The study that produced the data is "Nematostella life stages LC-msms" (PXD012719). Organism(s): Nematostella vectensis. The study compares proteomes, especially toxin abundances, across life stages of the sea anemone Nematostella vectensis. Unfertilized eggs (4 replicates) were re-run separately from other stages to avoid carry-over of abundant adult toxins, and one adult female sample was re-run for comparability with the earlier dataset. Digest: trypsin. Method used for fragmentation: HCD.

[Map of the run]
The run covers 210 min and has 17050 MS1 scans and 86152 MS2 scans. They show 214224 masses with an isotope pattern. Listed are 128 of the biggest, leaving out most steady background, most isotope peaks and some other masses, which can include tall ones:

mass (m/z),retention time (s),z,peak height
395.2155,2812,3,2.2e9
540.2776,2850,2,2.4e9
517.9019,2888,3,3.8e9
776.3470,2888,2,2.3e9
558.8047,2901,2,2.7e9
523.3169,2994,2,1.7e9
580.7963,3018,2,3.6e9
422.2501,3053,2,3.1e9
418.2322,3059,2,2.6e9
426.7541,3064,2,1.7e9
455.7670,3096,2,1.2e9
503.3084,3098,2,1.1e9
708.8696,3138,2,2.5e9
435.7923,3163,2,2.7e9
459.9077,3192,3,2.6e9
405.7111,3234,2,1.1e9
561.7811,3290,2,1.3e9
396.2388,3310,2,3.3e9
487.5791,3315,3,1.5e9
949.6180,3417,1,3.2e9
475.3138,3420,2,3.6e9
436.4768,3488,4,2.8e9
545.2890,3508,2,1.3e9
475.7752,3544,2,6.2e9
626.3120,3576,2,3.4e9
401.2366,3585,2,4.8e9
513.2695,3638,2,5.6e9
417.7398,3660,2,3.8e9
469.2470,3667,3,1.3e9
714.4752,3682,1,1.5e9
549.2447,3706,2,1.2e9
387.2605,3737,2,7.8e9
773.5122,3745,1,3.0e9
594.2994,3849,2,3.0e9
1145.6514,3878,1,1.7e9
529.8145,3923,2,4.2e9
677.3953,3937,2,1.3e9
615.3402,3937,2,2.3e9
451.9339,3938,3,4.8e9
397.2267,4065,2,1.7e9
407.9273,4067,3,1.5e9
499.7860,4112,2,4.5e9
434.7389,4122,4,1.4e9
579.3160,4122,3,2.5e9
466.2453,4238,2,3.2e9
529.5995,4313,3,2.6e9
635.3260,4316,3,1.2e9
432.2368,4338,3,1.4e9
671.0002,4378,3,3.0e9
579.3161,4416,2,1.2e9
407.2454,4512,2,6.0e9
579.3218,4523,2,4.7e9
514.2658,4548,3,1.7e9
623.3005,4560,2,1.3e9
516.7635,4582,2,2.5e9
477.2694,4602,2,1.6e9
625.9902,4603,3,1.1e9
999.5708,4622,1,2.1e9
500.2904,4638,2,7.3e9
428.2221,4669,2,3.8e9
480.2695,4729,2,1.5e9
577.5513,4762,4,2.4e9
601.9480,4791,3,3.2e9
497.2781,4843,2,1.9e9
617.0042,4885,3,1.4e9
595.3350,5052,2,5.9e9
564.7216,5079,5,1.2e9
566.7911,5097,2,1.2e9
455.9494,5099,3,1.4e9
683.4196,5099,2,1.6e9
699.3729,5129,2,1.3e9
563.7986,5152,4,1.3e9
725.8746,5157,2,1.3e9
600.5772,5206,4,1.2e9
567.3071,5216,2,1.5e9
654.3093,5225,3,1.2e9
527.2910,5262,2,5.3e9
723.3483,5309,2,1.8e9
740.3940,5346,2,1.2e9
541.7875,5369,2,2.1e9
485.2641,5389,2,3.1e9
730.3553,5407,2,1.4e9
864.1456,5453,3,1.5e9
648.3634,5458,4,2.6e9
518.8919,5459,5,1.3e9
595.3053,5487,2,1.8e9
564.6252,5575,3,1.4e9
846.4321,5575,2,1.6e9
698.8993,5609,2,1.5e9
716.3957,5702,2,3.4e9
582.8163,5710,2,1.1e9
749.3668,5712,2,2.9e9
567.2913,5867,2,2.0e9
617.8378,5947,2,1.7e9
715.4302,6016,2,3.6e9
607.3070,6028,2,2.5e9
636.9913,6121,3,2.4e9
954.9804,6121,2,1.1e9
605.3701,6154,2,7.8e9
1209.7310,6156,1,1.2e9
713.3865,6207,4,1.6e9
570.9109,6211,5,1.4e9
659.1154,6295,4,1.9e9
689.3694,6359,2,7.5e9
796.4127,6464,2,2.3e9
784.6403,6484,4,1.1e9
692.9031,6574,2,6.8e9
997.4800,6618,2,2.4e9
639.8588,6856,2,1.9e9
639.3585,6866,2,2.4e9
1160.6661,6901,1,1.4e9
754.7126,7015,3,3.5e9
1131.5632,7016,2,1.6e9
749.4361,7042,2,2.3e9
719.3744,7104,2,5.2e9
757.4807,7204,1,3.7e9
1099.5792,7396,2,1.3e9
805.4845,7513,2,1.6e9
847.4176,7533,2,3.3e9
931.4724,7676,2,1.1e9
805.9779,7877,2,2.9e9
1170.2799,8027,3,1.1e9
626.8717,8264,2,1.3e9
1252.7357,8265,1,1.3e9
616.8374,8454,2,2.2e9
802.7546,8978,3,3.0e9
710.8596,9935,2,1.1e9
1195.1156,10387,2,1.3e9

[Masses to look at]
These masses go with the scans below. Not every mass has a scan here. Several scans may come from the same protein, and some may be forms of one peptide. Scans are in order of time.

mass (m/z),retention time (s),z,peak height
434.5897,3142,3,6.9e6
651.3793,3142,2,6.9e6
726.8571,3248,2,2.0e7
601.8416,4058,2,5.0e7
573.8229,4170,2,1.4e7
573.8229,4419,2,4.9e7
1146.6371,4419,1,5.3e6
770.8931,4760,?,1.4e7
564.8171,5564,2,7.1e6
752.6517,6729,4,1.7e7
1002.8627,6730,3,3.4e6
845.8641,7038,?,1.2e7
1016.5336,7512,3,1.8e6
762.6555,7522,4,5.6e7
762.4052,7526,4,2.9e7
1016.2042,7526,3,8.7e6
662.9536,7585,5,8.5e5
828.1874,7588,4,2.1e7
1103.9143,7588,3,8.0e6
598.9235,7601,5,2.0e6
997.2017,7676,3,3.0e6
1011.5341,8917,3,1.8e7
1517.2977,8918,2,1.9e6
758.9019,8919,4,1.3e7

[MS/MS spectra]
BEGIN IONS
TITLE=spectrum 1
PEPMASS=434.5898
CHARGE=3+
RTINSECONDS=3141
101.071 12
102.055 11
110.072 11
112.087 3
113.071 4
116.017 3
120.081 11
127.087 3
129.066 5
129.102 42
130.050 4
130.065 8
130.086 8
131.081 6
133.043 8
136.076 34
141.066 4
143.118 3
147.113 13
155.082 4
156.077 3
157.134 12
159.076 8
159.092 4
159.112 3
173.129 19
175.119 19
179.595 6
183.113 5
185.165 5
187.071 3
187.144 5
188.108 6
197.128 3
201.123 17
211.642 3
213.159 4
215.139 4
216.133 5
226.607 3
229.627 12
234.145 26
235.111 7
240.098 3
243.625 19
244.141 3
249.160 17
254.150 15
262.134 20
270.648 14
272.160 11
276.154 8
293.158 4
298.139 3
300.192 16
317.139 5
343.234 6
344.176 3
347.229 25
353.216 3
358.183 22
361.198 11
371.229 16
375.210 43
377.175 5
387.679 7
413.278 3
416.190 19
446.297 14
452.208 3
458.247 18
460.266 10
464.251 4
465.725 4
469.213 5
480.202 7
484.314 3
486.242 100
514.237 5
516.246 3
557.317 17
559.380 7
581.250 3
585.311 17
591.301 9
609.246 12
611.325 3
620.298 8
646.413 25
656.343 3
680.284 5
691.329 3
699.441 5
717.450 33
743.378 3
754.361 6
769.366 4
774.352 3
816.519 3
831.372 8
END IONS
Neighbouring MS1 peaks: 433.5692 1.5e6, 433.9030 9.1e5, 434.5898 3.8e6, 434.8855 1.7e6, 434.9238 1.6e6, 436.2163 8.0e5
Peptide: RSNQVASLVISK, high, 99%
Source protein: Vitellogenin (NEMVEDRAFT_v1g205229, A7S177)
Identified fragments: [(101.071, "immonium Q"), (112.087, "immonium R-NH3"), (129.102, "y1-H2O+"), (130.086, "y1-NH3+"), (147.113, "y1+"), (179.595, "b3++"), (215.139, "y4-NH3++"), (216.133, "y2-H2O+"), (234.145, "y2+"), (235.111, "b4-NH3++"), (243.625, "b4++"), (244.141, "b2+"), (254.150, "internal-ASL-H2O"), (272.160, "internal-ASL"), (293.158, "b5++"), (300.192, "internal-SLV"), (347.229, "y3+"), (358.183, "b3+"), (371.229, "internal-VASL"), (413.278, "internal-SLVI"), (446.297, "y4+"), (458.247, "a4+"), (469.213, "b4-NH3+"), (486.242, "b4+"), (557.317, "a5+"), (559.380, "y5+"), (585.311, "b5+"), (646.413, "y6+"), (656.343, "b6+"), (699.441, "y7-H2O+"), (717.450, "y7+"), (743.378, "b7+"), (816.519, "y8+")]

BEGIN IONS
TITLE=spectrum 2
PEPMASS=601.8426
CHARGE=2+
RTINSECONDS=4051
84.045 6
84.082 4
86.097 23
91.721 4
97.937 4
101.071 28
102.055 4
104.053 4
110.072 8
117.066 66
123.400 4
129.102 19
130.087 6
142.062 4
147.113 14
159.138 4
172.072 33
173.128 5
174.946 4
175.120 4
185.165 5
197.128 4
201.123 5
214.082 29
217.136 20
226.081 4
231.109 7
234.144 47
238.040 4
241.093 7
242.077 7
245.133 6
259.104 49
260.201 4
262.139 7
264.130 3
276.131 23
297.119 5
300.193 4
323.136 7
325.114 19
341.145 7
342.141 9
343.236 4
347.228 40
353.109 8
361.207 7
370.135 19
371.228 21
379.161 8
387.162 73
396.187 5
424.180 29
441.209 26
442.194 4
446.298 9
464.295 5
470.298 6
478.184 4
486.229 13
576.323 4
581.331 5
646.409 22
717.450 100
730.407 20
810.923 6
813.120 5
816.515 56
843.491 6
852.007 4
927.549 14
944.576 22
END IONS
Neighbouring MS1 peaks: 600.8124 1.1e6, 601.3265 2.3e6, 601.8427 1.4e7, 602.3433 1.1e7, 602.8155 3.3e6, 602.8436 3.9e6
Relative to scan 1, the neutral mass is about 99.08 Da lighter. Shared peaks include that scan's y1+, y2+, y3+, y4+, y6+, y7+ and y8+. Shifted by that mass: that scan's b3+ to 259.104 (b2+ here), b4+ to 387.162 (b3+ here), b5+ to 486.229 (b4+ here).
Peptide: [Carbamidomethyl]-SNQVASLVISK, medium, 70% / other, very low, 30%
Source protein: Vitellogenin (NEMVEDRAFT_v1g205229, A7S177), if the peptide is right
Identified fragments: [(84.045, "immonium Q-NH3"), (84.082, "immonium K-NH3"), (86.097, "immonium L/I"), (101.071, "immonium Q"), (117.066, "a1+"), (129.102, "y1-H2O+"), (130.087, "y1-NH3+"), (147.113, "y1+"), (173.128, "internal-SL-CO"), (201.123, "internal-SL"), (231.109, "a2+"), (234.144, "y2+"), (241.093, "b2-H2O+"), (242.077, "b2-NH3+"), (259.104, "b2+"), (300.193, "internal-SLV"), (347.228, "y3+"), (370.135, "b3-NH3+"), (371.228, "internal-VASL"), (387.162, "b3+"), (446.298, "y4+"), (486.229, "b4+"), (646.409, "y6+"), (717.450, "y7+"), (816.515, "y8+"), (927.549, "y9-NH3+"), (944.576, "y9+")]

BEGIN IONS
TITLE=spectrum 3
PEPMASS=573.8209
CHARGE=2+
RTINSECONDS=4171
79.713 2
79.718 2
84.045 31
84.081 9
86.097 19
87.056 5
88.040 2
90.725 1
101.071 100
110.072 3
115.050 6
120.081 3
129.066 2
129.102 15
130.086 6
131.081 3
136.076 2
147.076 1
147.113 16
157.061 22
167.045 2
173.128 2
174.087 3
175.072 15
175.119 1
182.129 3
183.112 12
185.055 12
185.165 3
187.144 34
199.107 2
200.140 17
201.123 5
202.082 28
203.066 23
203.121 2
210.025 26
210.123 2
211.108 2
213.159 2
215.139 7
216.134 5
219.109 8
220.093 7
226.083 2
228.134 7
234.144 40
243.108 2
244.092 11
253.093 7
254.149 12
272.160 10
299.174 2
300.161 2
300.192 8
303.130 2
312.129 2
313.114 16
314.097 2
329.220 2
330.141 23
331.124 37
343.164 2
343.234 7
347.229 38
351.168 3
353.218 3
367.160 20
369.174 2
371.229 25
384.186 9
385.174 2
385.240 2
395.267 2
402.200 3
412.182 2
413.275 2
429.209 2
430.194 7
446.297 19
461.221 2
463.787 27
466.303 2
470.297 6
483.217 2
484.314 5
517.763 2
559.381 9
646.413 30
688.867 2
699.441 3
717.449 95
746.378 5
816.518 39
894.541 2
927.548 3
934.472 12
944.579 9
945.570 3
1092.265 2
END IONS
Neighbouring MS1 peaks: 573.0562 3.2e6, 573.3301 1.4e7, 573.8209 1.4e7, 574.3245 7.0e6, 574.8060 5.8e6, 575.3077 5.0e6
Compared with scan 1, this peptide measures about 155.12 Da lighter. The peaks in common include scan 1's y1+, y2+, y3+, y4+, y5+, y6+, y7+ and y8+. Shifted by that mass: scan 1's b3+ to 203.066 (b2+ here), b4+ to 331.124 (b3+ here), b5+ to 430.194 (b4+ here).
Peptide: SN[Deamidated]QVASLVISK, fairly high, 85% / SNQ[Deamidated]VASLVISK, very low, 10%
These differ only in where the modification sits.
Source protein: Vitellogenin (NEMVEDRAFT_v1g205229, A7S177)
Identified fragments (first sequence): [(84.045, "immonium Q-NH3"), (84.081, "immonium K-NH3"), (86.097, "immonium L/I"), (101.071, "immonium Q"), (129.102, "y1-H2O+"), (130.086, "y1-NH3+"), (147.113, "y1+"), (173.128, "internal-SL-CO"), (175.072, "a2+"), (183.112, "internal-SL-H2O"), (185.055, "b2-H2O+"), (185.165, "internal-LV-CO"), (200.140, "internal-QV-CO"), (201.123, "internal-SL"), (203.066, "b2+"), (213.159, "internal-LV"), (216.134, "y2-H2O+"), (228.134, "internal-QV"), (234.144, "y2+"), (244.092, "internal-N[Deamidated]Q"), (254.149, "internal-ASL-H2O"), (272.160, "internal-ASL"), (299.174, "internal-QVA"), (300.192, "internal-SLV"), (303.130, "a3+"), (313.114, "b3-H2O+"), (314.097, "b3-NH3+"), (329.220, "y3-H2O+"), (331.124, "b3+"), (343.164, "internal-N[Deamidated]QV"), (347.229, "y3+"), (371.229, "internal-VASL"), (402.200, "a4+"), (412.182, "b4-H2O+"), (413.275, "internal-SLVI"), (430.194, "b4+"), (446.297, "y4+"), (463.787, "y9-H2O++"), (483.217, "b5-H2O+"), (559.381, "y5+"), (646.413, "y6+"), (699.441, "y7-H2O+"), (717.449, "y7+"), (816.518, "y8+"), (927.548, "y9-NH3+"), (944.579, "y9+")]

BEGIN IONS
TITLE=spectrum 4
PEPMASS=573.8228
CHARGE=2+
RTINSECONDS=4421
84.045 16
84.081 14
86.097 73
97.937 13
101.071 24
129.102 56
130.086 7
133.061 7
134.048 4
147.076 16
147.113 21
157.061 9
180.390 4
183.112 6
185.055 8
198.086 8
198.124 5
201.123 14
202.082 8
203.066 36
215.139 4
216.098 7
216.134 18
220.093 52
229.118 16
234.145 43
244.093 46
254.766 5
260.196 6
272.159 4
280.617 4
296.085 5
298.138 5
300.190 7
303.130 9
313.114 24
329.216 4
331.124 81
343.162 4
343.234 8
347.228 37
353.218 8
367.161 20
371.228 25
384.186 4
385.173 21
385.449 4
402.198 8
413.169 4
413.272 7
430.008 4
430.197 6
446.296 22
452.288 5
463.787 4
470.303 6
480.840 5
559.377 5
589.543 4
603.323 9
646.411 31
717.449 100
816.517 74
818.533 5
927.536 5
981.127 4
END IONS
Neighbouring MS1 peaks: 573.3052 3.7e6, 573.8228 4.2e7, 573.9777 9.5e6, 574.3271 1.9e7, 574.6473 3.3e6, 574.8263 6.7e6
Same precursor as scan 3, but 4 min later. Recurring here: scan 3's y1+, y2+, y3+, y4+, y5+, y6+, y7+ and y8+.
Peptide: SN[Deamidated]QVASLVISK, fairly high, 95%
Source protein: Vitellogenin (NEMVEDRAFT_v1g205229, A7S177)
Identified fragments: [(84.045, "immonium Q-NH3"), (84.081, "immonium K-NH3"), (86.097, "immonium L/I"), (101.071, "immonium Q"), (129.102, "y1-H2O+"), (130.086, "y1-NH3+"), (147.113, "y1+"), (183.112, "internal-SL-H2O"), (185.055, "b2-H2O+"), (201.123, "internal-SL"), (203.066, "b2+"), (216.098, "internal-N[Deamidated]Q-CO"), (216.134, "y2-H2O+"), (234.145, "y2+"), (244.093, "internal-N[Deamidated]Q"), (272.159, "internal-ASL"), (300.190, "internal-SLV"), (303.130, "a3+"), (313.114, "b3-H2O+"), (329.216, "y3-H2O+"), (331.124, "b3+"), (343.162, "internal-N[Deamidated]QV"), (347.228, "y3+"), (371.228, "internal-VASL"), (402.198, "a4+"), (413.169, "b4-NH3+"), (413.272, "internal-SLVI"), (430.197, "b4+"), (446.296, "y4+"), (463.787, "y9-H2O++"), (559.377, "y5+"), (646.411, "y6+"), (717.449, "y7+"), (816.517, "y8+")]

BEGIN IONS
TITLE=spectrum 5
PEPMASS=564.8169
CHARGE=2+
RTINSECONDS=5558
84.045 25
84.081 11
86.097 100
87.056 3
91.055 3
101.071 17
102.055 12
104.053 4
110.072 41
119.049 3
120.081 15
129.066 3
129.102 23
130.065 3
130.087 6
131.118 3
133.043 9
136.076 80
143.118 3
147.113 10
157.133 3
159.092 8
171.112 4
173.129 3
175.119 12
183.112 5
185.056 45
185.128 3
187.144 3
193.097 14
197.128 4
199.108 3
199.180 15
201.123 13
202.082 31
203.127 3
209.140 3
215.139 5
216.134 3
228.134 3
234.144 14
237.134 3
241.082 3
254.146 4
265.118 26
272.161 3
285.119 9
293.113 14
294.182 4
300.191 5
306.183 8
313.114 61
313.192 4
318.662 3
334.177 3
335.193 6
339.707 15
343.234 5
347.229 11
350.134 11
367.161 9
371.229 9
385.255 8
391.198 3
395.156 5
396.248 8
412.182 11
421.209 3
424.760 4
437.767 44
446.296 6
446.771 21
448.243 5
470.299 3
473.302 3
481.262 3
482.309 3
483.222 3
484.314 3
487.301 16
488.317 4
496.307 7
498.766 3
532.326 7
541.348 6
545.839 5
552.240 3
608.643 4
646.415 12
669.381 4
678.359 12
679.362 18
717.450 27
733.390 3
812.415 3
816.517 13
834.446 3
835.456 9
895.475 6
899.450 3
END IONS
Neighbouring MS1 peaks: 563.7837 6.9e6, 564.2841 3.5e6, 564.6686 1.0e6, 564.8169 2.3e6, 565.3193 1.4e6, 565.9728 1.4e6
Peptide: SNQ[Ammonia-loss]VASLVISK, low, 50% / SN[Ammonia-loss]QVASLVISK, very low, 25% / other, very low, 25%
These differ only in where the modification sits.
Source protein: Vitellogenin (NEMVEDRAFT_v1g205229, A7S177), if the peptide is right
Identified fragments (first sequence): [(84.081, "immonium K-NH3"), (86.097, "immonium L/I"), (87.056, "immonium N"), (129.102, "y1-H2O+"), (130.087, "y1-NH3+"), (147.113, "y1+"), (185.056, "b2-NH3+"), (202.082, "b2+"), (216.134, "y2-H2O+"), (234.144, "y2+"), (272.161, "internal-ASL"), (285.119, "a3+"), (300.191, "internal-SLV"), (313.114, "b3+"), (347.229, "y3+"), (371.229, "internal-VASL"), (395.156, "b4-NH3+"), (412.182, "b4+"), (446.296, "y4+"), (483.222, "b5+"), (552.240, "b6-H2O+"), (646.415, "y6+"), (717.450, "y7+"), (816.517, "y8+")]

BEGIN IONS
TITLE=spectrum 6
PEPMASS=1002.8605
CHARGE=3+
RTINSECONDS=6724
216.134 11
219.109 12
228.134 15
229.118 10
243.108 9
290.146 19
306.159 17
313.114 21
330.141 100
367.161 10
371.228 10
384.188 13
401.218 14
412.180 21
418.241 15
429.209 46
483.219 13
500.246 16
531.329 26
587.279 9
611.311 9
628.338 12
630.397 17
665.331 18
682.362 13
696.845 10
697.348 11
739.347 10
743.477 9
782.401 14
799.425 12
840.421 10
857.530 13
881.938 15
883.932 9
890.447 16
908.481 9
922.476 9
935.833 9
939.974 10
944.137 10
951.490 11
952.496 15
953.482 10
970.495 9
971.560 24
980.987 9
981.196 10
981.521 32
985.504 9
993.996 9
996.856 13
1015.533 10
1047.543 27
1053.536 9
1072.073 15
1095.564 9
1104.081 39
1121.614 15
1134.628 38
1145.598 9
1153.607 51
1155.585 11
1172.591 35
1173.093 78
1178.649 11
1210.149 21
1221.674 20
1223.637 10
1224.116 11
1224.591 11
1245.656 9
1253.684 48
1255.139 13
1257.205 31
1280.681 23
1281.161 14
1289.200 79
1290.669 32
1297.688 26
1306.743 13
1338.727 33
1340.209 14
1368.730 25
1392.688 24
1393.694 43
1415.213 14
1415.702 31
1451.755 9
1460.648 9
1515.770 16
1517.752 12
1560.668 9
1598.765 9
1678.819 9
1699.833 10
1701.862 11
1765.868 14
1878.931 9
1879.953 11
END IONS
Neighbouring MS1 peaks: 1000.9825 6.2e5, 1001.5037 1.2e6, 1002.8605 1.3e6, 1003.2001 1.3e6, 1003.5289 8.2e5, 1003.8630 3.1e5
Peptide: SNQVASLVISKLSYM[Oxidation]AYYNNLVLKDR selected as M+1, high, 99%
Source protein: Vitellogenin (NEMVEDRAFT_v1g205229, A7S177)
Identified fragments: [(216.134, "internal-SK"), (228.134, "internal-QV"), (243.108, "internal-NQ"), (290.146, "y2+"), (313.114, "b3-NH3+"), (330.141, "b3+"), (371.228, "internal-VASL"), (401.218, "y3-NH3+"), (412.180, "b4-NH3+"), (418.241, "y3+"), (429.209, "b4+"), (483.219, "b5-NH3+"), (500.246, "b5+"), (531.329, "y4+"), (587.279, "b6+"), (630.397, "y5+"), (682.362, "b7-H2O+"), (743.477, "y6+"), (782.401, "b8-NH3+"), (799.425, "b8+"), (857.530, "y7+"), (939.974, "y15++"), (971.560, "y8+"), (981.196, "precursor-CH4SO+++"), (981.521, "b10-H2O+"), (996.856, "precursor-NH3+++"), (1015.533, "y17-CH4SO++"), (1047.543, "y17++"), (1095.564, "y18-NH3++"), (1104.081, "y18++"), (1121.614, "y19-CH4SO++"), (1134.628, "y9+"), (1153.607, "y19++"), (1210.149, "y20++"), (1221.674, "y21-CH4SO++"), (1253.684, "y21++"), (1280.681, "y10-NH3+"), (1289.200, "y22++"), (1297.688, "y10+"), (1338.727, "y23++"), (1368.730, "y11+"), (1451.755, "y12-CH4SO+"), (1515.770, "y12+"), (1678.819, "y13+"), (1701.862, "y14-CH4SO+"), (1765.868, "y14+"), (1878.931, "y15+")]

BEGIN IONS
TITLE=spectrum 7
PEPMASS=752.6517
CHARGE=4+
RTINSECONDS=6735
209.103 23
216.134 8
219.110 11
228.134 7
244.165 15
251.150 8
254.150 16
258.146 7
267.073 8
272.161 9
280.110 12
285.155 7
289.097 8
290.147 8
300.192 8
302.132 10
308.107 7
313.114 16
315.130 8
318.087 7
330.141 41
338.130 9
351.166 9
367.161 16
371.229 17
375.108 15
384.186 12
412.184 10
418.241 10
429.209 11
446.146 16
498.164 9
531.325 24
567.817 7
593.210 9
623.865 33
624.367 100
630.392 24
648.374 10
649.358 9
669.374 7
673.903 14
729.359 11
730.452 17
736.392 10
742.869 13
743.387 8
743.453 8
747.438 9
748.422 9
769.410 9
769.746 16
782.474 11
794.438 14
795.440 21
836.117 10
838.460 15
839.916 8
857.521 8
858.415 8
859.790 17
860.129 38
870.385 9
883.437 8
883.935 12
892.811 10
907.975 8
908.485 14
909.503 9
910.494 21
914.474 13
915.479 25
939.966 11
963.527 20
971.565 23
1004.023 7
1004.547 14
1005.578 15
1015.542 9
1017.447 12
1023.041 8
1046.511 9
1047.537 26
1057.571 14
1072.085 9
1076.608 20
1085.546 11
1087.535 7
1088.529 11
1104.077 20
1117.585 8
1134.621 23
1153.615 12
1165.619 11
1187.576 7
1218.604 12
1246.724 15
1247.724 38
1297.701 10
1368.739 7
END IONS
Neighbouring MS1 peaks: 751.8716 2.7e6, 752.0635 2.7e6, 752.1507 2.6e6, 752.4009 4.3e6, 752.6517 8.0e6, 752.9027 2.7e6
Peptide: SNQVASLVISKLSYM[Oxidation]AYYNNLVLKDR selected as M+2, high, 99%
Source protein: Vitellogenin (NEMVEDRAFT_v1g205229, A7S177)
Identified fragments: [(254.150, "internal-ASL-H2O"), (258.146, "internal-VAS"), (272.161, "internal-ASL"), (290.147, "y2+"), (300.192, "internal-SLV"), (313.114, "b3-NH3+"), (330.141, "b3+"), (371.229, "internal-VASL"), (412.184, "b4-NH3+"), (418.241, "y3+"), (429.209, "b4+"), (531.325, "y4+"), (567.817, "y9++"), (630.392, "y5+"), (736.392, "y18+++"), (769.410, "y19+++"), (769.746, "y19+++ M+1"), (836.117, "y21+++"), (839.916, "y13++"), (857.521, "y7+"), (859.790, "y22+++"), (860.129, "y22+++ M+1"), (883.437, "y14++"), (883.935, "y14++ M+1"), (892.811, "y23+++"), (907.975, "y15-CH4SO++"), (908.485, "y15-CH4SO++ M+1"), (939.966, "y15++"), (971.565, "y8+"), (1004.023, "y16++"), (1015.542, "y17-CH4SO++"), (1047.537, "y17++"), (1072.085, "y18-CH4SO++"), (1104.077, "y18++"), (1134.621, "y9+"), (1153.615, "y19++"), (1297.701, "y10+"), (1368.739, "y11+")]

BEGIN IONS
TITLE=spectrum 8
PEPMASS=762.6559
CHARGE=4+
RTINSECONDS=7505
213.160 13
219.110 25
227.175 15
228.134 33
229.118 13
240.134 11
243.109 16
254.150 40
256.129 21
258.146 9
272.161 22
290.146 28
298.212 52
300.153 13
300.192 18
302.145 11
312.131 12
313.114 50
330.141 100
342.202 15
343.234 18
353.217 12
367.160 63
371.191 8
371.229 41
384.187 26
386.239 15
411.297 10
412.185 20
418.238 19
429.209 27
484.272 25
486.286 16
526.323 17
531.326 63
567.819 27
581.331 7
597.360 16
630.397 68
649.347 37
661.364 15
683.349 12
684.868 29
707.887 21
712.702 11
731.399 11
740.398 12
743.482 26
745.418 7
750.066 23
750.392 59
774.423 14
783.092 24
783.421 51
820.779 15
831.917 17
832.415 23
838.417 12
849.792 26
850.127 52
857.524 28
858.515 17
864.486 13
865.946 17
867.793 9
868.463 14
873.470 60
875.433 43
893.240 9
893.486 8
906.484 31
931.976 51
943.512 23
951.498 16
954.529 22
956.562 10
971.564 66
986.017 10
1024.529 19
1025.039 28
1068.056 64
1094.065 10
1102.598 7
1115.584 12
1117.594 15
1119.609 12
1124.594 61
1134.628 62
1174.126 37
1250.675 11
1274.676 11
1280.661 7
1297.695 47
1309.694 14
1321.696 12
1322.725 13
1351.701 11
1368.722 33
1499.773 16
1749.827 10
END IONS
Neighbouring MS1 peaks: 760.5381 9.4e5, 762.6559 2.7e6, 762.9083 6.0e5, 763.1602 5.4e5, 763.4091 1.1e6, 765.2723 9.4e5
Peptide: SNQVASLVISK[Carboxymethyl]LSYMAYYNNLVLKDR, medium, 70% / other, very low, 30%
Source protein: Vitellogenin (NEMVEDRAFT_v1g205229, A7S177), if the peptide is right
Identified fragments: [(213.160, "internal-LV"), (228.134, "internal-QV"), (240.134, "internal-VAS-H2O"), (243.109, "internal-NQ"), (254.150, "internal-ASL-H2O"), (258.146, "internal-VAS"), (272.161, "internal-ASL"), (290.146, "y2+"), (300.192, "internal-K[Carboxymethyl]L"), (302.145, "a3+"), (312.131, "b3-H2O+"), (313.114, "b3-NH3+"), (330.141, "b3+"), (371.229, "internal-VASL"), (412.185, "b4-NH3+"), (418.238, "y3+"), (429.209, "b4+"), (486.286, "y8++"), (531.326, "y4+"), (567.819, "y9++"), (630.397, "y5+"), (649.347, "y10++"), (683.349, "b7-NH3+"), (684.868, "y11++"), (712.702, "y17+++"), (743.482, "y6+"), (750.392, "y12++"), (783.421, "y19+++"), (831.917, "y13++"), (832.415, "y13++ M+1"), (850.127, "y21+++"), (857.524, "y7+"), (875.433, "y14++"), (931.976, "y15++"), (954.529, "y8-NH3+"), (971.564, "y8+"), (1025.039, "y16++"), (1117.594, "y9-NH3+"), (1134.628, "y9+"), (1274.676, "y21++"), (1280.661, "y10-NH3+"), (1297.695, "y10+"), (1351.701, "y11-NH3+"), (1368.722, "y11+"), (1499.773, "y12+")]

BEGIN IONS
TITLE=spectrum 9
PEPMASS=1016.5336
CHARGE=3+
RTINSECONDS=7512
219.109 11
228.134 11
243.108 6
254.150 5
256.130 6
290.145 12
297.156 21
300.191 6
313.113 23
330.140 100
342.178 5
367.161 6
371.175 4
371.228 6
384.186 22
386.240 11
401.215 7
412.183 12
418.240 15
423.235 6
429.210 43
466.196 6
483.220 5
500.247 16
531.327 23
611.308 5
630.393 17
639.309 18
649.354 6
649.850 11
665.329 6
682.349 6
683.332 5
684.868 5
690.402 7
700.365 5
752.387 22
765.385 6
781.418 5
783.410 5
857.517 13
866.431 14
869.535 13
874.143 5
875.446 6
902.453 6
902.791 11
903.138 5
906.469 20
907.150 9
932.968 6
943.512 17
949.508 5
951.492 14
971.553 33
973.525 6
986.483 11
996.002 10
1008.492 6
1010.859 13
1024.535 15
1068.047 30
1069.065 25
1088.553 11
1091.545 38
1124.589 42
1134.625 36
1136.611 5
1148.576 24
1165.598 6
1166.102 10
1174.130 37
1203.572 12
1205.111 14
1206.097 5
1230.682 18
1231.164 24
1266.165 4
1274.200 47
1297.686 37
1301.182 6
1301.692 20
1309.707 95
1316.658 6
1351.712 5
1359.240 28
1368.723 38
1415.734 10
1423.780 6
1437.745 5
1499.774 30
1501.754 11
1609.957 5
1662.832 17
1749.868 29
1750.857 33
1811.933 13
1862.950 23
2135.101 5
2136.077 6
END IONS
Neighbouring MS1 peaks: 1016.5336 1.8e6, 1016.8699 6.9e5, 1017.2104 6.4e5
Peptide: SNQVASLVISK[Carboxymethyl]LSYMAYYNNLVLKDR, medium, 70% / other, very low, 30%
Source protein: Vitellogenin (NEMVEDRAFT_v1g205229, A7S177), if the peptide is right
Identified fragments: [(228.134, "internal-QV"), (243.108, "internal-NQ"), (290.145, "y2+"), (300.191, "internal-K[Carboxymethyl]L"), (313.113, "b3-NH3+"), (330.140, "b3+"), (342.178, "internal-NQV"), (371.228, "internal-VASL"), (401.215, "y3-NH3+"), (412.183, "b4-NH3+"), (418.240, "y3+"), (429.210, "b4+"), (483.220, "b5-NH3+"), (500.247, "b5+"), (531.327, "y4+"), (630.393, "y5+"), (649.354, "y10++"), (682.349, "b7-H2O+"), (683.332, "b7-NH3+"), (684.868, "y11++"), (700.365, "b7+"), (781.418, "b8-H2O+"), (857.517, "y7+"), (866.431, "y14-H2O++"), (875.446, "y14++"), (949.508, "y24+++"), (971.553, "y8+"), (1010.859, "precursor-NH3+++"), (1134.625, "y9+"), (1165.598, "y19-H2O++"), (1166.102, "y19-NH3++"), (1231.164, "y20++"), (1266.165, "y21-NH3++"), (1297.686, "y10+"), (1301.182, "y22-H2O++"), (1301.692, "y22-NH3++"), (1351.712, "y11-NH3+"), (1368.723, "y11+"), (1423.780, "y24++"), (1499.774, "y12+"), (1662.832, "y13+"), (1749.868, "y14+"), (1750.857, "y14+ M+1"), (1862.950, "y15+"), (2136.077, "y17+")]

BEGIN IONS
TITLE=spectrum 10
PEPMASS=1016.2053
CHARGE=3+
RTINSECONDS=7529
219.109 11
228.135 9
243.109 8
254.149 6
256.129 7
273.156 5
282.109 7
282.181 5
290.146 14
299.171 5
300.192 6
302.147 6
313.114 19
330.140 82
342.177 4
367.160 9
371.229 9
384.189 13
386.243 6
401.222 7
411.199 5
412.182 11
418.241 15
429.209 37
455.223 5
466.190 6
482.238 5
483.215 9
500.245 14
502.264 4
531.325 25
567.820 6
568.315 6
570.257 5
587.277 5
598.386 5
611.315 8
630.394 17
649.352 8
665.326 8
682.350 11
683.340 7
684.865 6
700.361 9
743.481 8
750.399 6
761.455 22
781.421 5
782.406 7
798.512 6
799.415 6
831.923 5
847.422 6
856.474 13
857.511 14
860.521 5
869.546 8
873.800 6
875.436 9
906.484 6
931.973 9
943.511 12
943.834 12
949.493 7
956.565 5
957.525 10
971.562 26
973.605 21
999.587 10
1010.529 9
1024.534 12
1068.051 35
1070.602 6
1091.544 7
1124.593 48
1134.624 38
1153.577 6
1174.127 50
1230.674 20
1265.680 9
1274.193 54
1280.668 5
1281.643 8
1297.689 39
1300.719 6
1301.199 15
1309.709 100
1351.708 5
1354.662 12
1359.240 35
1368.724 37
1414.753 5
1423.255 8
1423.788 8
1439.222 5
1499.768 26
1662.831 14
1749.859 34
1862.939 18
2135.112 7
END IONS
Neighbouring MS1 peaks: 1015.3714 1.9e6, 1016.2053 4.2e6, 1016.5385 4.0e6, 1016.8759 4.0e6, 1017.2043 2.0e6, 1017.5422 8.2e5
Peptide: SNQVASLVISK[Carbamidomethyl]LSYMAYYNNLVLKDR, fairly high, 90%
Source protein: Vitellogenin (NEMVEDRAFT_v1g205229, A7S177)
Identified fragments: [(228.135, "internal-QV"), (243.109, "internal-NQ"), (273.156, "internal-SK[Carbamidomethyl]"), (282.181, "internal-SLV-H2O"), (290.146, "y2+"), (299.171, "internal-QVA"), (300.192, "internal-SLV"), (302.147, "a3+"), (313.114, "b3-NH3+"), (330.140, "b3+"), (342.177, "internal-NQV"), (371.229, "internal-VASL"), (411.199, "b4-H2O+"), (412.182, "b4-NH3+"), (418.241, "y3+"), (429.209, "b4+"), (482.238, "b5-H2O+"), (483.215, "b5-NH3+"), (500.245, "b5+"), (531.325, "y4+"), (567.820, "y9++"), (570.257, "b6-NH3+"), (587.277, "b6+"), (630.394, "y5+"), (649.352, "y10++"), (682.350, "b7-H2O+"), (683.340, "b7-NH3+"), (684.865, "y11++"), (700.361, "b7+"), (743.481, "y6+"), (781.421, "b8-H2O+"), (782.406, "b8-NH3+"), (831.923, "y13++"), (857.511, "y7+"), (875.436, "y14++"), (931.973, "y15++"), (971.562, "y8+"), (1010.529, "precursor-NH3+++"), (1024.534, "y16++"), (1068.051, "y17++"), (1124.593, "y18++"), (1134.624, "y9+"), (1174.127, "y19++"), (1230.674, "y20++"), (1265.680, "y21-NH3++"), (1274.193, "y21++"), (1280.668, "y10-NH3+"), (1297.689, "y10+"), (1301.199, "y22-NH3++"), (1309.709, "y22++"), (1351.708, "y11-NH3+"), (1359.240, "y23++"), (1368.724, "y11+"), (1414.753, "y24-NH3++"), (1423.255, "y24++"), (1499.768, "y12+"), (1662.831, "y13+"), (1749.859, "y14+"), (1862.939, "y15+"), (2135.112, "y17+")]

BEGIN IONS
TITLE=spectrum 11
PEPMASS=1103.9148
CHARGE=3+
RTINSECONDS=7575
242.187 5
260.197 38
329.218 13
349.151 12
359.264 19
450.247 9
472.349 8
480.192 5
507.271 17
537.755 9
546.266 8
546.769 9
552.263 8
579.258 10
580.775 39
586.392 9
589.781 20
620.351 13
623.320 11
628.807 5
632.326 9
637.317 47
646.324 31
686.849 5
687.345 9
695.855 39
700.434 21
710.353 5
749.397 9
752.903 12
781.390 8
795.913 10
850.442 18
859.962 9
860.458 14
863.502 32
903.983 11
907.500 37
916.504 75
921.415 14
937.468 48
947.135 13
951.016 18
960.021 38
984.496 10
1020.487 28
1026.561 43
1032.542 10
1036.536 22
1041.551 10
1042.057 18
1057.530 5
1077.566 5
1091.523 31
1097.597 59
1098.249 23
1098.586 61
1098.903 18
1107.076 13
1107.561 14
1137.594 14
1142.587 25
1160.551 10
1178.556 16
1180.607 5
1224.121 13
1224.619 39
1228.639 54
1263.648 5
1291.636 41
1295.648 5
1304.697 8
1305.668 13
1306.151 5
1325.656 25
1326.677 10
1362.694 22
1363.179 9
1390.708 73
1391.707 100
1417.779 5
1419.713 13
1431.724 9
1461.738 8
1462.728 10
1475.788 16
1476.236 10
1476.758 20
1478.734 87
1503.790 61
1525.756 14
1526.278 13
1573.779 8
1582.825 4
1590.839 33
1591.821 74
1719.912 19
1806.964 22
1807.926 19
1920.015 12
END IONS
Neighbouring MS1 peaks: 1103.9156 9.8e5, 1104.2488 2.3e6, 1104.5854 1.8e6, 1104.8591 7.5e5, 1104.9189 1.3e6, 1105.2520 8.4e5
Peptide: SYGQRSNQVASLVISKLSYMAYYNNLVLK, high, 99%
Source protein: Vitellogenin (NEMVEDRAFT_v1g205229, A7S177)
Identified fragments: [(242.187, "y2-H2O+"), (260.197, "y2+"), (329.218, "internal-ISK"), (349.151, "internal-YGQ"), (359.264, "y3+"), (472.349, "y4+"), (537.755, "b10-NH3++"), (546.266, "b10++"), (546.769, "b10++ M+1"), (580.775, "b11-H2O++"), (586.392, "y5+"), (589.781, "b11++"), (637.317, "b12-H2O++"), (646.324, "b12++"), (686.849, "b13-H2O++"), (687.345, "b13-NH3++"), (695.855, "b13++"), (700.434, "y6+"), (795.913, "b15++"), (859.962, "b16++"), (860.458, "y14++"), (863.502, "y7+"), (903.983, "y15++"), (907.500, "b17-H2O++"), (916.504, "b17++"), (921.415, "b8+"), (951.016, "b18-H2O++"), (960.021, "b18++"), (1020.487, "b9+"), (1026.561, "y8+"), (1032.542, "b19-H2O++"), (1041.551, "b19++"), (1042.057, "b19++ M+1"), (1091.523, "b10+"), (1097.597, "y9+"), (1098.249, "precursor-NH3+++"), (1098.586, "precursor-NH3+++ M+1"), (1107.076, "b20++"), (1142.587, "b21++"), (1160.551, "b11-H2O+"), (1178.556, "b11+"), (1224.121, "b22++"), (1228.639, "y10+"), (1263.648, "a12+"), (1291.636, "b12+"), (1390.708, "b13+"), (1391.707, "y11+"), (1475.788, "a14+"), (1476.236, "b26++"), (1478.734, "y12+"), (1503.790, "b14+"), (1525.756, "b27++"), (1573.779, "b15-NH3+"), (1590.839, "b15+"), (1591.821, "y13+"), (1719.912, "y14+"), (1920.015, "y16+")]

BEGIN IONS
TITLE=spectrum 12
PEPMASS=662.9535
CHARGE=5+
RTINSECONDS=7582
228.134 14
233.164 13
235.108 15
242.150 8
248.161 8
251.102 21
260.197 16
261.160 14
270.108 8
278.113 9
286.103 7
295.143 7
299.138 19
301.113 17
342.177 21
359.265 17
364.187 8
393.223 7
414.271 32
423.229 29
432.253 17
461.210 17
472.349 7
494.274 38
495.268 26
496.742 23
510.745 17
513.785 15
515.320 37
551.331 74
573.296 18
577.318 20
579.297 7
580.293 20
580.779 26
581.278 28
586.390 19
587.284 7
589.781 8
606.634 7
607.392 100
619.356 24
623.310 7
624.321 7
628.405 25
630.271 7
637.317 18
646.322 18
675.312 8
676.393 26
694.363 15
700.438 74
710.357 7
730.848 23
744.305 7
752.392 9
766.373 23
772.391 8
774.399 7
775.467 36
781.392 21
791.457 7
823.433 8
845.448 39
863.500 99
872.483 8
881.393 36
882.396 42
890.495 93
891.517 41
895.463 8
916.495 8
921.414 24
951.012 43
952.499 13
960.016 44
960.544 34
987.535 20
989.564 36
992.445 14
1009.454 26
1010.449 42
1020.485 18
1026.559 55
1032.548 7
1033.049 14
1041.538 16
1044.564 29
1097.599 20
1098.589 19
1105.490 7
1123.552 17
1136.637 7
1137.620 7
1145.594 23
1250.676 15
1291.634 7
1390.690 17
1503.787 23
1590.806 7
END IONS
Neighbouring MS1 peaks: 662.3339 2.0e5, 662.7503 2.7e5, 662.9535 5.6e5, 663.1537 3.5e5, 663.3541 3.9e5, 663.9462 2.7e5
Peptide: SYGQRSNQVASLVISKLSYMAYYNNLVLK selected as M+1, high, 99%
Source protein: Vitellogenin (NEMVEDRAFT_v1g205229, A7S177)
Identified fragments: [(251.102, "b2+"), (260.197, "y2+"), (342.177, "internal-NQV"), (359.265, "y3+"), (364.187, "internal-LSY"), (432.253, "y7++"), (461.210, "b8++"), (472.349, "y4+"), (510.745, "b9++"), (513.785, "y8++"), (580.779, "b11-H2O++"), (581.278, "b11-H2O++ M+1"), (586.390, "y5+"), (589.781, "b11++"), (637.317, "b12-H2O++"), (646.322, "b12++"), (700.438, "y6+"), (752.392, "b14++"), (863.500, "y7+"), (895.463, "y15-NH3++"), (916.495, "b17++"), (921.414, "b8+"), (951.012, "b18-H2O++"), (960.016, "b18++"), (1020.485, "b9+"), (1026.559, "y8+"), (1032.548, "b19-H2O++"), (1033.049, "b19-NH3++"), (1041.538, "b19++"), (1097.599, "y9+"), (1136.637, "y20-H2O++"), (1250.676, "y22-NH3++"), (1291.634, "b12+"), (1390.690, "b13+"), (1503.787, "b14+"), (1590.806, "b15+")]

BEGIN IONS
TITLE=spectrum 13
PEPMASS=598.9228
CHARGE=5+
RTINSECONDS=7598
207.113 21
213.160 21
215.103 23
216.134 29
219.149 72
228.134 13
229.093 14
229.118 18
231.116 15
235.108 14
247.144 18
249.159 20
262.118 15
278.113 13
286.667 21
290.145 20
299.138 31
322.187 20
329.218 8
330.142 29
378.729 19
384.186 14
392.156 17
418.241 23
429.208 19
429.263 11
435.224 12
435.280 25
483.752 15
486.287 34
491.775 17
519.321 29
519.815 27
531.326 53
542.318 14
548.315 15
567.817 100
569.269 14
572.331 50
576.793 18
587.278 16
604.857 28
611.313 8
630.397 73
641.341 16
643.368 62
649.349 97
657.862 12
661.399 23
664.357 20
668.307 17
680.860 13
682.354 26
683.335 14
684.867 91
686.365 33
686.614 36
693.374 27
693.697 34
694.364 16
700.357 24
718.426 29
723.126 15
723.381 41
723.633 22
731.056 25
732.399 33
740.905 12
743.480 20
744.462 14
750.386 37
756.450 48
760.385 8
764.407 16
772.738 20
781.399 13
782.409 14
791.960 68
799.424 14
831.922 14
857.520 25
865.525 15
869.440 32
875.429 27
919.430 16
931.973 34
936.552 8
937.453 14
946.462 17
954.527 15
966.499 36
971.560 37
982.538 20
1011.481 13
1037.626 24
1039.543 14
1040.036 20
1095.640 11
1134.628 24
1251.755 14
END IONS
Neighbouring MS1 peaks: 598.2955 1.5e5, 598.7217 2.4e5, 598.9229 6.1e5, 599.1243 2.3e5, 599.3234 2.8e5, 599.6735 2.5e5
Peptide: SNQVASLVISKLSYMAYYNNLVLKDR selected as M+1, high, 99%
Source protein: Vitellogenin (NEMVEDRAFT_v1g205229, A7S177)
Identified fragments: [(207.113, "internal-AY-CO"), (213.160, "internal-LV"), (216.134, "internal-SK"), (228.134, "internal-QV"), (229.093, "internal-NN"), (235.108, "internal-AY"), (278.113, "internal-YN"), (290.145, "y2+"), (329.218, "internal-ISK"), (330.142, "b3+"), (392.156, "internal-YNN"), (418.241, "y3+"), (429.208, "b4+"), (429.263, "y7++"), (486.287, "y8++"), (531.326, "y4+"), (567.817, "y9++"), (569.269, "b6-H2O+"), (587.278, "b6+"), (630.397, "y5+"), (649.349, "y10++"), (664.357, "y16+++"), (682.354, "b7-H2O+"), (683.335, "b7-NH3+"), (684.867, "y11++"), (693.374, "y17+++"), (700.357, "b7+"), (731.056, "y18+++"), (743.480, "y6+"), (750.386, "y12++"), (782.409, "b8-NH3+"), (799.424, "b8+"), (831.922, "y13++"), (857.520, "y7+"), (875.429, "y14++"), (931.973, "y15++"), (954.527, "y8-NH3+"), (971.560, "y8+"), (982.538, "b10-NH3+"), (1039.543, "y17++"), (1040.036, "y17++ M+1"), (1134.628, "y9+")]

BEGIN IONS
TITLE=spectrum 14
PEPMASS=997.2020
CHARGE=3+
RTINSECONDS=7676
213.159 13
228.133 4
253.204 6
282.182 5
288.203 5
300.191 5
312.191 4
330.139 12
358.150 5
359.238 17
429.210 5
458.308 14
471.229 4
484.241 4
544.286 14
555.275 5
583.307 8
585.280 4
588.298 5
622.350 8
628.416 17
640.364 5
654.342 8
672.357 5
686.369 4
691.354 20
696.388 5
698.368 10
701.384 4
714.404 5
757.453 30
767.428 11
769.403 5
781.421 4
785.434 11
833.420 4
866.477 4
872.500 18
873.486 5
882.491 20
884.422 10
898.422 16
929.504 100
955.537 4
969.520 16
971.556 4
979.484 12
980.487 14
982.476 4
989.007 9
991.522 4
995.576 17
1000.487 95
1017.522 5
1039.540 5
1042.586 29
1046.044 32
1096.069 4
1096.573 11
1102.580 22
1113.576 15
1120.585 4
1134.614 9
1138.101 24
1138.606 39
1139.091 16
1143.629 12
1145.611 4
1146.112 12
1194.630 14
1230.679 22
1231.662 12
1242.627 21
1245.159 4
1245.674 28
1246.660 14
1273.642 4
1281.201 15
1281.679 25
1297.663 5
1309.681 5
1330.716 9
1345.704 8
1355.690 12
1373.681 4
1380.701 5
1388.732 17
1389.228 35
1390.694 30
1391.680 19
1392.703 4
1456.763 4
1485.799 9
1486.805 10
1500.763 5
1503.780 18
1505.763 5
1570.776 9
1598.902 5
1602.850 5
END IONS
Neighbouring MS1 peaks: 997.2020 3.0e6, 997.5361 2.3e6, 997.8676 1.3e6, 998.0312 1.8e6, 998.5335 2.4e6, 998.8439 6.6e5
Peptide: IVSAETLALGTSDKVLC[Carbamidomethyl]STLGDEGLVALR selected as M+1, fairly high, 90%
Identified fragments: [(213.159, "b2+"), (282.182, "b3-H2O+"), (288.203, "y2+"), (300.191, "b3+"), (359.238, "y3+"), (458.308, "y4+"), (583.307, "b6-H2O+"), (628.416, "y6+"), (696.388, "b7-H2O+"), (714.404, "b7+"), (757.453, "y7+"), (767.428, "b8-H2O+"), (785.434, "b8+"), (929.504, "y9+"), (955.537, "b10+"), (1017.522, "y19++"), (1042.586, "y10+"), (1046.044, "y20++"), (1102.580, "y21++"), (1138.101, "y22++"), (1138.606, "y22++ M+1"), (1143.629, "b12+"), (1194.630, "y23++"), (1230.679, "y12+"), (1245.159, "y24++"), (1309.681, "y25++"), (1373.681, "y13-NH3+"), (1388.732, "y27++"), (1389.228, "y27++ M+1"), (1390.694, "y13+"), (1485.799, "b15+"), (1486.805, "b15+ M+1"), (1503.780, "y14+"), (1598.902, "b16+"), (1602.850, "y15+")]
Another precursor seems to contribute: LPTLNTIEIPPDFPNWK (2+, m/z 998.03): b3+ 312.191, y4+ 544.286, b6+ 640.364, y5+ 691.354, b8+ 882.491, b9+ 995.576, y8+ 1000.487, y9+ 1113.576, y11+ 1355.690

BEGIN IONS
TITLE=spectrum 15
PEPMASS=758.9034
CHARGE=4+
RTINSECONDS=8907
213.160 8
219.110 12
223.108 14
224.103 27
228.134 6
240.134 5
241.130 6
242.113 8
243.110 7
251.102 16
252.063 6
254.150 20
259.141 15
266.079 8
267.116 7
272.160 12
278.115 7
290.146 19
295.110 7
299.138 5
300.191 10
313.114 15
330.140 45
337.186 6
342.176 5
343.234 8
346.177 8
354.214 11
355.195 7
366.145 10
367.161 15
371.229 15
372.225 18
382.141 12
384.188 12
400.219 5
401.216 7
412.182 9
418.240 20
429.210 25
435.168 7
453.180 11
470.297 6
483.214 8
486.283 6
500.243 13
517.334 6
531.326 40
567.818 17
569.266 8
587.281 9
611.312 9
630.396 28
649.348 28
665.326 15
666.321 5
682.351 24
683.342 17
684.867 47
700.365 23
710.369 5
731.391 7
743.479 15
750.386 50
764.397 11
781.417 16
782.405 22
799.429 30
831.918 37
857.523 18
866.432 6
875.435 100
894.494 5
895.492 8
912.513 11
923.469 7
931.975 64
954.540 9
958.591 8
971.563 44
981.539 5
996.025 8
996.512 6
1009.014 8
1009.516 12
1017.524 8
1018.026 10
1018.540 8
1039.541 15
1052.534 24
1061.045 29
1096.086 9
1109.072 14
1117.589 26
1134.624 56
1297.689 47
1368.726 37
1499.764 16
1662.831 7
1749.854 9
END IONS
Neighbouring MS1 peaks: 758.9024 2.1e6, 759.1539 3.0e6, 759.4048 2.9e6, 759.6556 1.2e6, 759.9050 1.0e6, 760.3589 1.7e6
Against scan 10, the neutral mass is about 14.01 Da lighter. The peaks in common include that scan's y11+, y11++, y12+, y13+, y13++, y14+, y14++ and y15++. Shifted by that mass, divided by the ion's charge: scan 10's y16++ to 1017.524, y17++ to 1061.045, y18++ to 1117.589.
Peptide: SNQVASLVISK[Carbamyl]LSYMAYYNNLVLKDR, fairly high, 90%
Source protein: Vitellogenin (NEMVEDRAFT_v1g205229, A7S177)
Identified fragments: [(213.160, "internal-LV"), (223.108, "internal-SY-CO"), (228.134, "internal-QV"), (241.130, "internal-SK[Carbamyl]-H2O"), (243.110, "internal-NQ"), (251.102, "internal-SY"), (254.150, "internal-ASL-H2O"), (259.141, "internal-SK[Carbamyl]"), (267.116, "internal-YM-CO"), (272.160, "internal-ASL"), (278.115, "internal-YN"), (290.146, "y2+"), (295.110, "internal-YM"), (300.191, "internal-SLV"), (313.114, "b3-NH3+"), (330.140, "b3+"), (342.176, "internal-NQV"), (354.214, "internal-ISK[Carbamyl]-H2O"), (366.145, "internal-YMA"), (371.229, "internal-VASL"), (372.225, "internal-ISK[Carbamyl]"), (382.141, "internal-SYM"), (401.216, "y3-NH3+"), (412.182, "b4-NH3+"), (418.240, "y3+"), (429.210, "b4+"), (453.180, "internal-SYMA"), (486.283, "y8++"), (500.243, "b5+"), (531.326, "y4+"), (567.818, "y9++"), (569.266, "b6-H2O+"), (587.281, "b6+"), (630.396, "y5+"), (649.348, "y10++"), (682.351, "b7-H2O+"), (683.342, "b7-NH3+"), (684.867, "y11++"), (700.365, "b7+"), (743.479, "y6+"), (750.386, "y12++"), (781.417, "b8-H2O+"), (782.405, "b8-NH3+"), (799.429, "b8+"), (831.918, "y13++"), (857.523, "y7+"), (866.432, "y14-H2O++"), (875.435, "y14++"), (895.492, "b9-NH3+"), (912.513, "b9+"), (923.469, "y15-NH3++"), (931.975, "y15++"), (954.540, "y8-NH3+"), (971.563, "y8+"), (981.539, "b10-H2O+"), (1009.014, "y16-NH3++"), (1009.516, "y16-NH3++ M+1"), (1017.524, "y16++"), (1018.026, "y16++ M+1"), (1052.534, "y17-NH3++"), (1061.045, "y17++"), (1109.072, "y18-NH3++"), (1117.589, "y18++"), (1134.624, "y9+"), (1297.689, "y10+"), (1368.726, "y11+"), (1499.764, "y12+"), (1662.831, "y13+"), (1749.854, "y14+")]

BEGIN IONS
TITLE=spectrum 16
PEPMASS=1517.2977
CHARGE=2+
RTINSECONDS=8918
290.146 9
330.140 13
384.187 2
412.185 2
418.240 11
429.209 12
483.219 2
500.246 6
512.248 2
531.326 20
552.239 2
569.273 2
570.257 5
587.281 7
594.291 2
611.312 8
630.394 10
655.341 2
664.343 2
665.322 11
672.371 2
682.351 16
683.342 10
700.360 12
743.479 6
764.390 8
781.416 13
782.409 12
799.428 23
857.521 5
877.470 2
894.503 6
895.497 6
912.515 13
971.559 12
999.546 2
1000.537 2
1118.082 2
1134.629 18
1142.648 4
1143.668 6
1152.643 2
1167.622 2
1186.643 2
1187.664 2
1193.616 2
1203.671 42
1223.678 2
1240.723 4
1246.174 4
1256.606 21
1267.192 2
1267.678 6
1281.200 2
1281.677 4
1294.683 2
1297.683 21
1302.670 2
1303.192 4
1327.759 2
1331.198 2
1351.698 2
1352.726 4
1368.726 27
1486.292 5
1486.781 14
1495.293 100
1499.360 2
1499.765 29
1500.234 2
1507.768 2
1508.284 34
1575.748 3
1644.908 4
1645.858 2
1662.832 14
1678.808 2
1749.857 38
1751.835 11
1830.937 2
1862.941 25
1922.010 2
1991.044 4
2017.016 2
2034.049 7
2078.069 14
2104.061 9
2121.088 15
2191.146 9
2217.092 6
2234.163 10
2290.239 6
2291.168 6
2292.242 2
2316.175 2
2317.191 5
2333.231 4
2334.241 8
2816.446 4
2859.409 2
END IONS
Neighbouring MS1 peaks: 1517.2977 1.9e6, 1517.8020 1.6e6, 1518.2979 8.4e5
Against scan 10, this peptide measures about 13.01 Da lighter. Shared peaks include scan 10's y4+, y5+, y6+, y7+, y8+, y9+, y10+ and y11+. Moved by the same mass, divided by the ion's charge: that scan's y18++ to 1118.082, y19++ to 1167.622, y21++ to 1267.678, y22++ to 1303.192, y23++ to 1352.726.
Peptide: SNQVASLVISKLS[Formyl]YM[Oxidation]AYYNNLVLKDR, medium, 70% / SNQVASLVISK[Formyl]LSYM[Oxidation]AYYNNLVLKDR, very low, 15% / other, very low, 15%
These differ only in where the modification sits.
Source protein: Vitellogenin (NEMVEDRAFT_v1g205229, A7S177)
Identified fragments (first sequence): [(290.146, "y2+"), (330.140, "b3+"), (412.185, "b4-NH3+"), (418.240, "y3+"), (429.209, "b4+"), (483.219, "b5-NH3+"), (500.246, "b5+"), (531.326, "y4+"), (569.273, "b6-H2O+"), (570.257, "b6-NH3+"), (587.281, "b6+"), (630.394, "y5+"), (672.371, "a7+"), (682.351, "b7-H2O+"), (683.342, "b7-NH3+"), (700.360, "b7+"), (743.479, "y6+"), (781.416, "b8-H2O+"), (782.409, "b8-NH3+"), (799.428, "b8+"), (857.521, "y7+"), (894.503, "b9-H2O+"), (895.497, "b9-NH3+"), (912.515, "b9+"), (971.559, "y8+"), (999.546, "b10+"), (1118.082, "y18++"), (1134.629, "y9+"), (1167.622, "y19++"), (1240.723, "b12+"), (1267.678, "y21++"), (1294.683, "y22-NH3++"), (1297.683, "y10+"), (1303.192, "y22++"), (1351.698, "y11-NH3+"), (1352.726, "y23++"), (1368.726, "y11+"), (1508.284, "precursor-H2O++"), (1678.808, "y13+"), (2017.016, "y16-H2O+"), (2104.061, "y17-H2O+"), (2316.175, "y19-H2O+"), (2317.191, "y19-NH3+"), (2334.241, "y19+")]

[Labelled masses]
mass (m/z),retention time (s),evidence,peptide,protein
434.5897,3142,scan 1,RSNQVASLVISK,Vitellogenin (A7S177)
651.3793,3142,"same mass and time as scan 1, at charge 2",RSNQVASLVISK,Vitellogenin (A7S177)
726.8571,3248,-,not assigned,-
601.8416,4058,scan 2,[Carbamidomethyl]-SNQVASLVISK (uncertain),"Vitellogenin (A7S177), if the peptide is right"
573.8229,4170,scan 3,SN[Deamidated]QVASLVISK (site uncertain),Vitellogenin (A7S177)
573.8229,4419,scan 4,SN[Deamidated]QVASLVISK,Vitellogenin (A7S177)
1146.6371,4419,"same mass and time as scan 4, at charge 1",SN[Deamidated]QVASLVISK,Vitellogenin (A7S177)
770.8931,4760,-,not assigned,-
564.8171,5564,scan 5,SNQ[Ammonia-loss]VASLVISK (only a guess),"Vitellogenin (A7S177), if the peptide is right"
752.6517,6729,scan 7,SNQVASLVISKLSYM[Oxidation]AYYNNLVLKDR selected as M+2,Vitellogenin (A7S177)
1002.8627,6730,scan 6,SNQVASLVISKLSYM[Oxidation]AYYNNLVLKDR selected as M+1,Vitellogenin (A7S177)
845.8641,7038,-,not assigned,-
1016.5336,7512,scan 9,SNQVASLVISK[Carboxymethyl]LSYMAYYNNLVLKDR (uncertain),"Vitellogenin (A7S177), if the peptide is right"
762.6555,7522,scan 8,SNQVASLVISK[Carboxymethyl]LSYMAYYNNLVLKDR (uncertain),"Vitellogenin (A7S177), if the peptide is right"
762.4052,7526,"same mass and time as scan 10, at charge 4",SNQVASLVISK[Carbamidomethyl]LSYMAYYNNLVLKDR,Vitellogenin (A7S177)
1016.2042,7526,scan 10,SNQVASLVISK[Carbamidomethyl]LSYMAYYNNLVLKDR,Vitellogenin (A7S177)
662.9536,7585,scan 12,SYGQRSNQVASLVISKLSYMAYYNNLVLK selected as M+1,Vitellogenin (A7S177)
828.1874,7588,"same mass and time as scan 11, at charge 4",SYGQRSNQVASLVISKLSYMAYYNNLVLK,Vitellogenin (A7S177)
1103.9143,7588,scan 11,SYGQRSNQVASLVISKLSYMAYYNNLVLK,Vitellogenin (A7S177)
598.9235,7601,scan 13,SNQVASLVISKLSYMAYYNNLVLKDR selected as M+1,Vitellogenin (A7S177)
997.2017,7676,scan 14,IVSAETLALGTSDKVLC[Carbamidomethyl]STLGDEGLVALR selected as M+1,-
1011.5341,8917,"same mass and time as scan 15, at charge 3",SNQVASLVISK[Carbamyl]LSYMAYYNNLVLKDR,Vitellogenin (A7S177)
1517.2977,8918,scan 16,SNQVASLVISKLS[Formyl]YM[Oxidation]AYYNNLVLKDR (site uncertain),Vitellogenin (A7S177)
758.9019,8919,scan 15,SNQVASLVISK[Carbamyl]LSYMAYYNNLVLKDR,Vitellogenin (A7S177)

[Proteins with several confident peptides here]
- Scans 1, 3, 4, 6, 7, 10, 11, 12, 13, 15 and 16: 4 peptides of Vitellogenin (NEMVEDRAFT_v1g205229, A7S177). These scans cover residues 661-691 of its 1488 residues. Scans 2, 5, 8 and 9 may belong here too.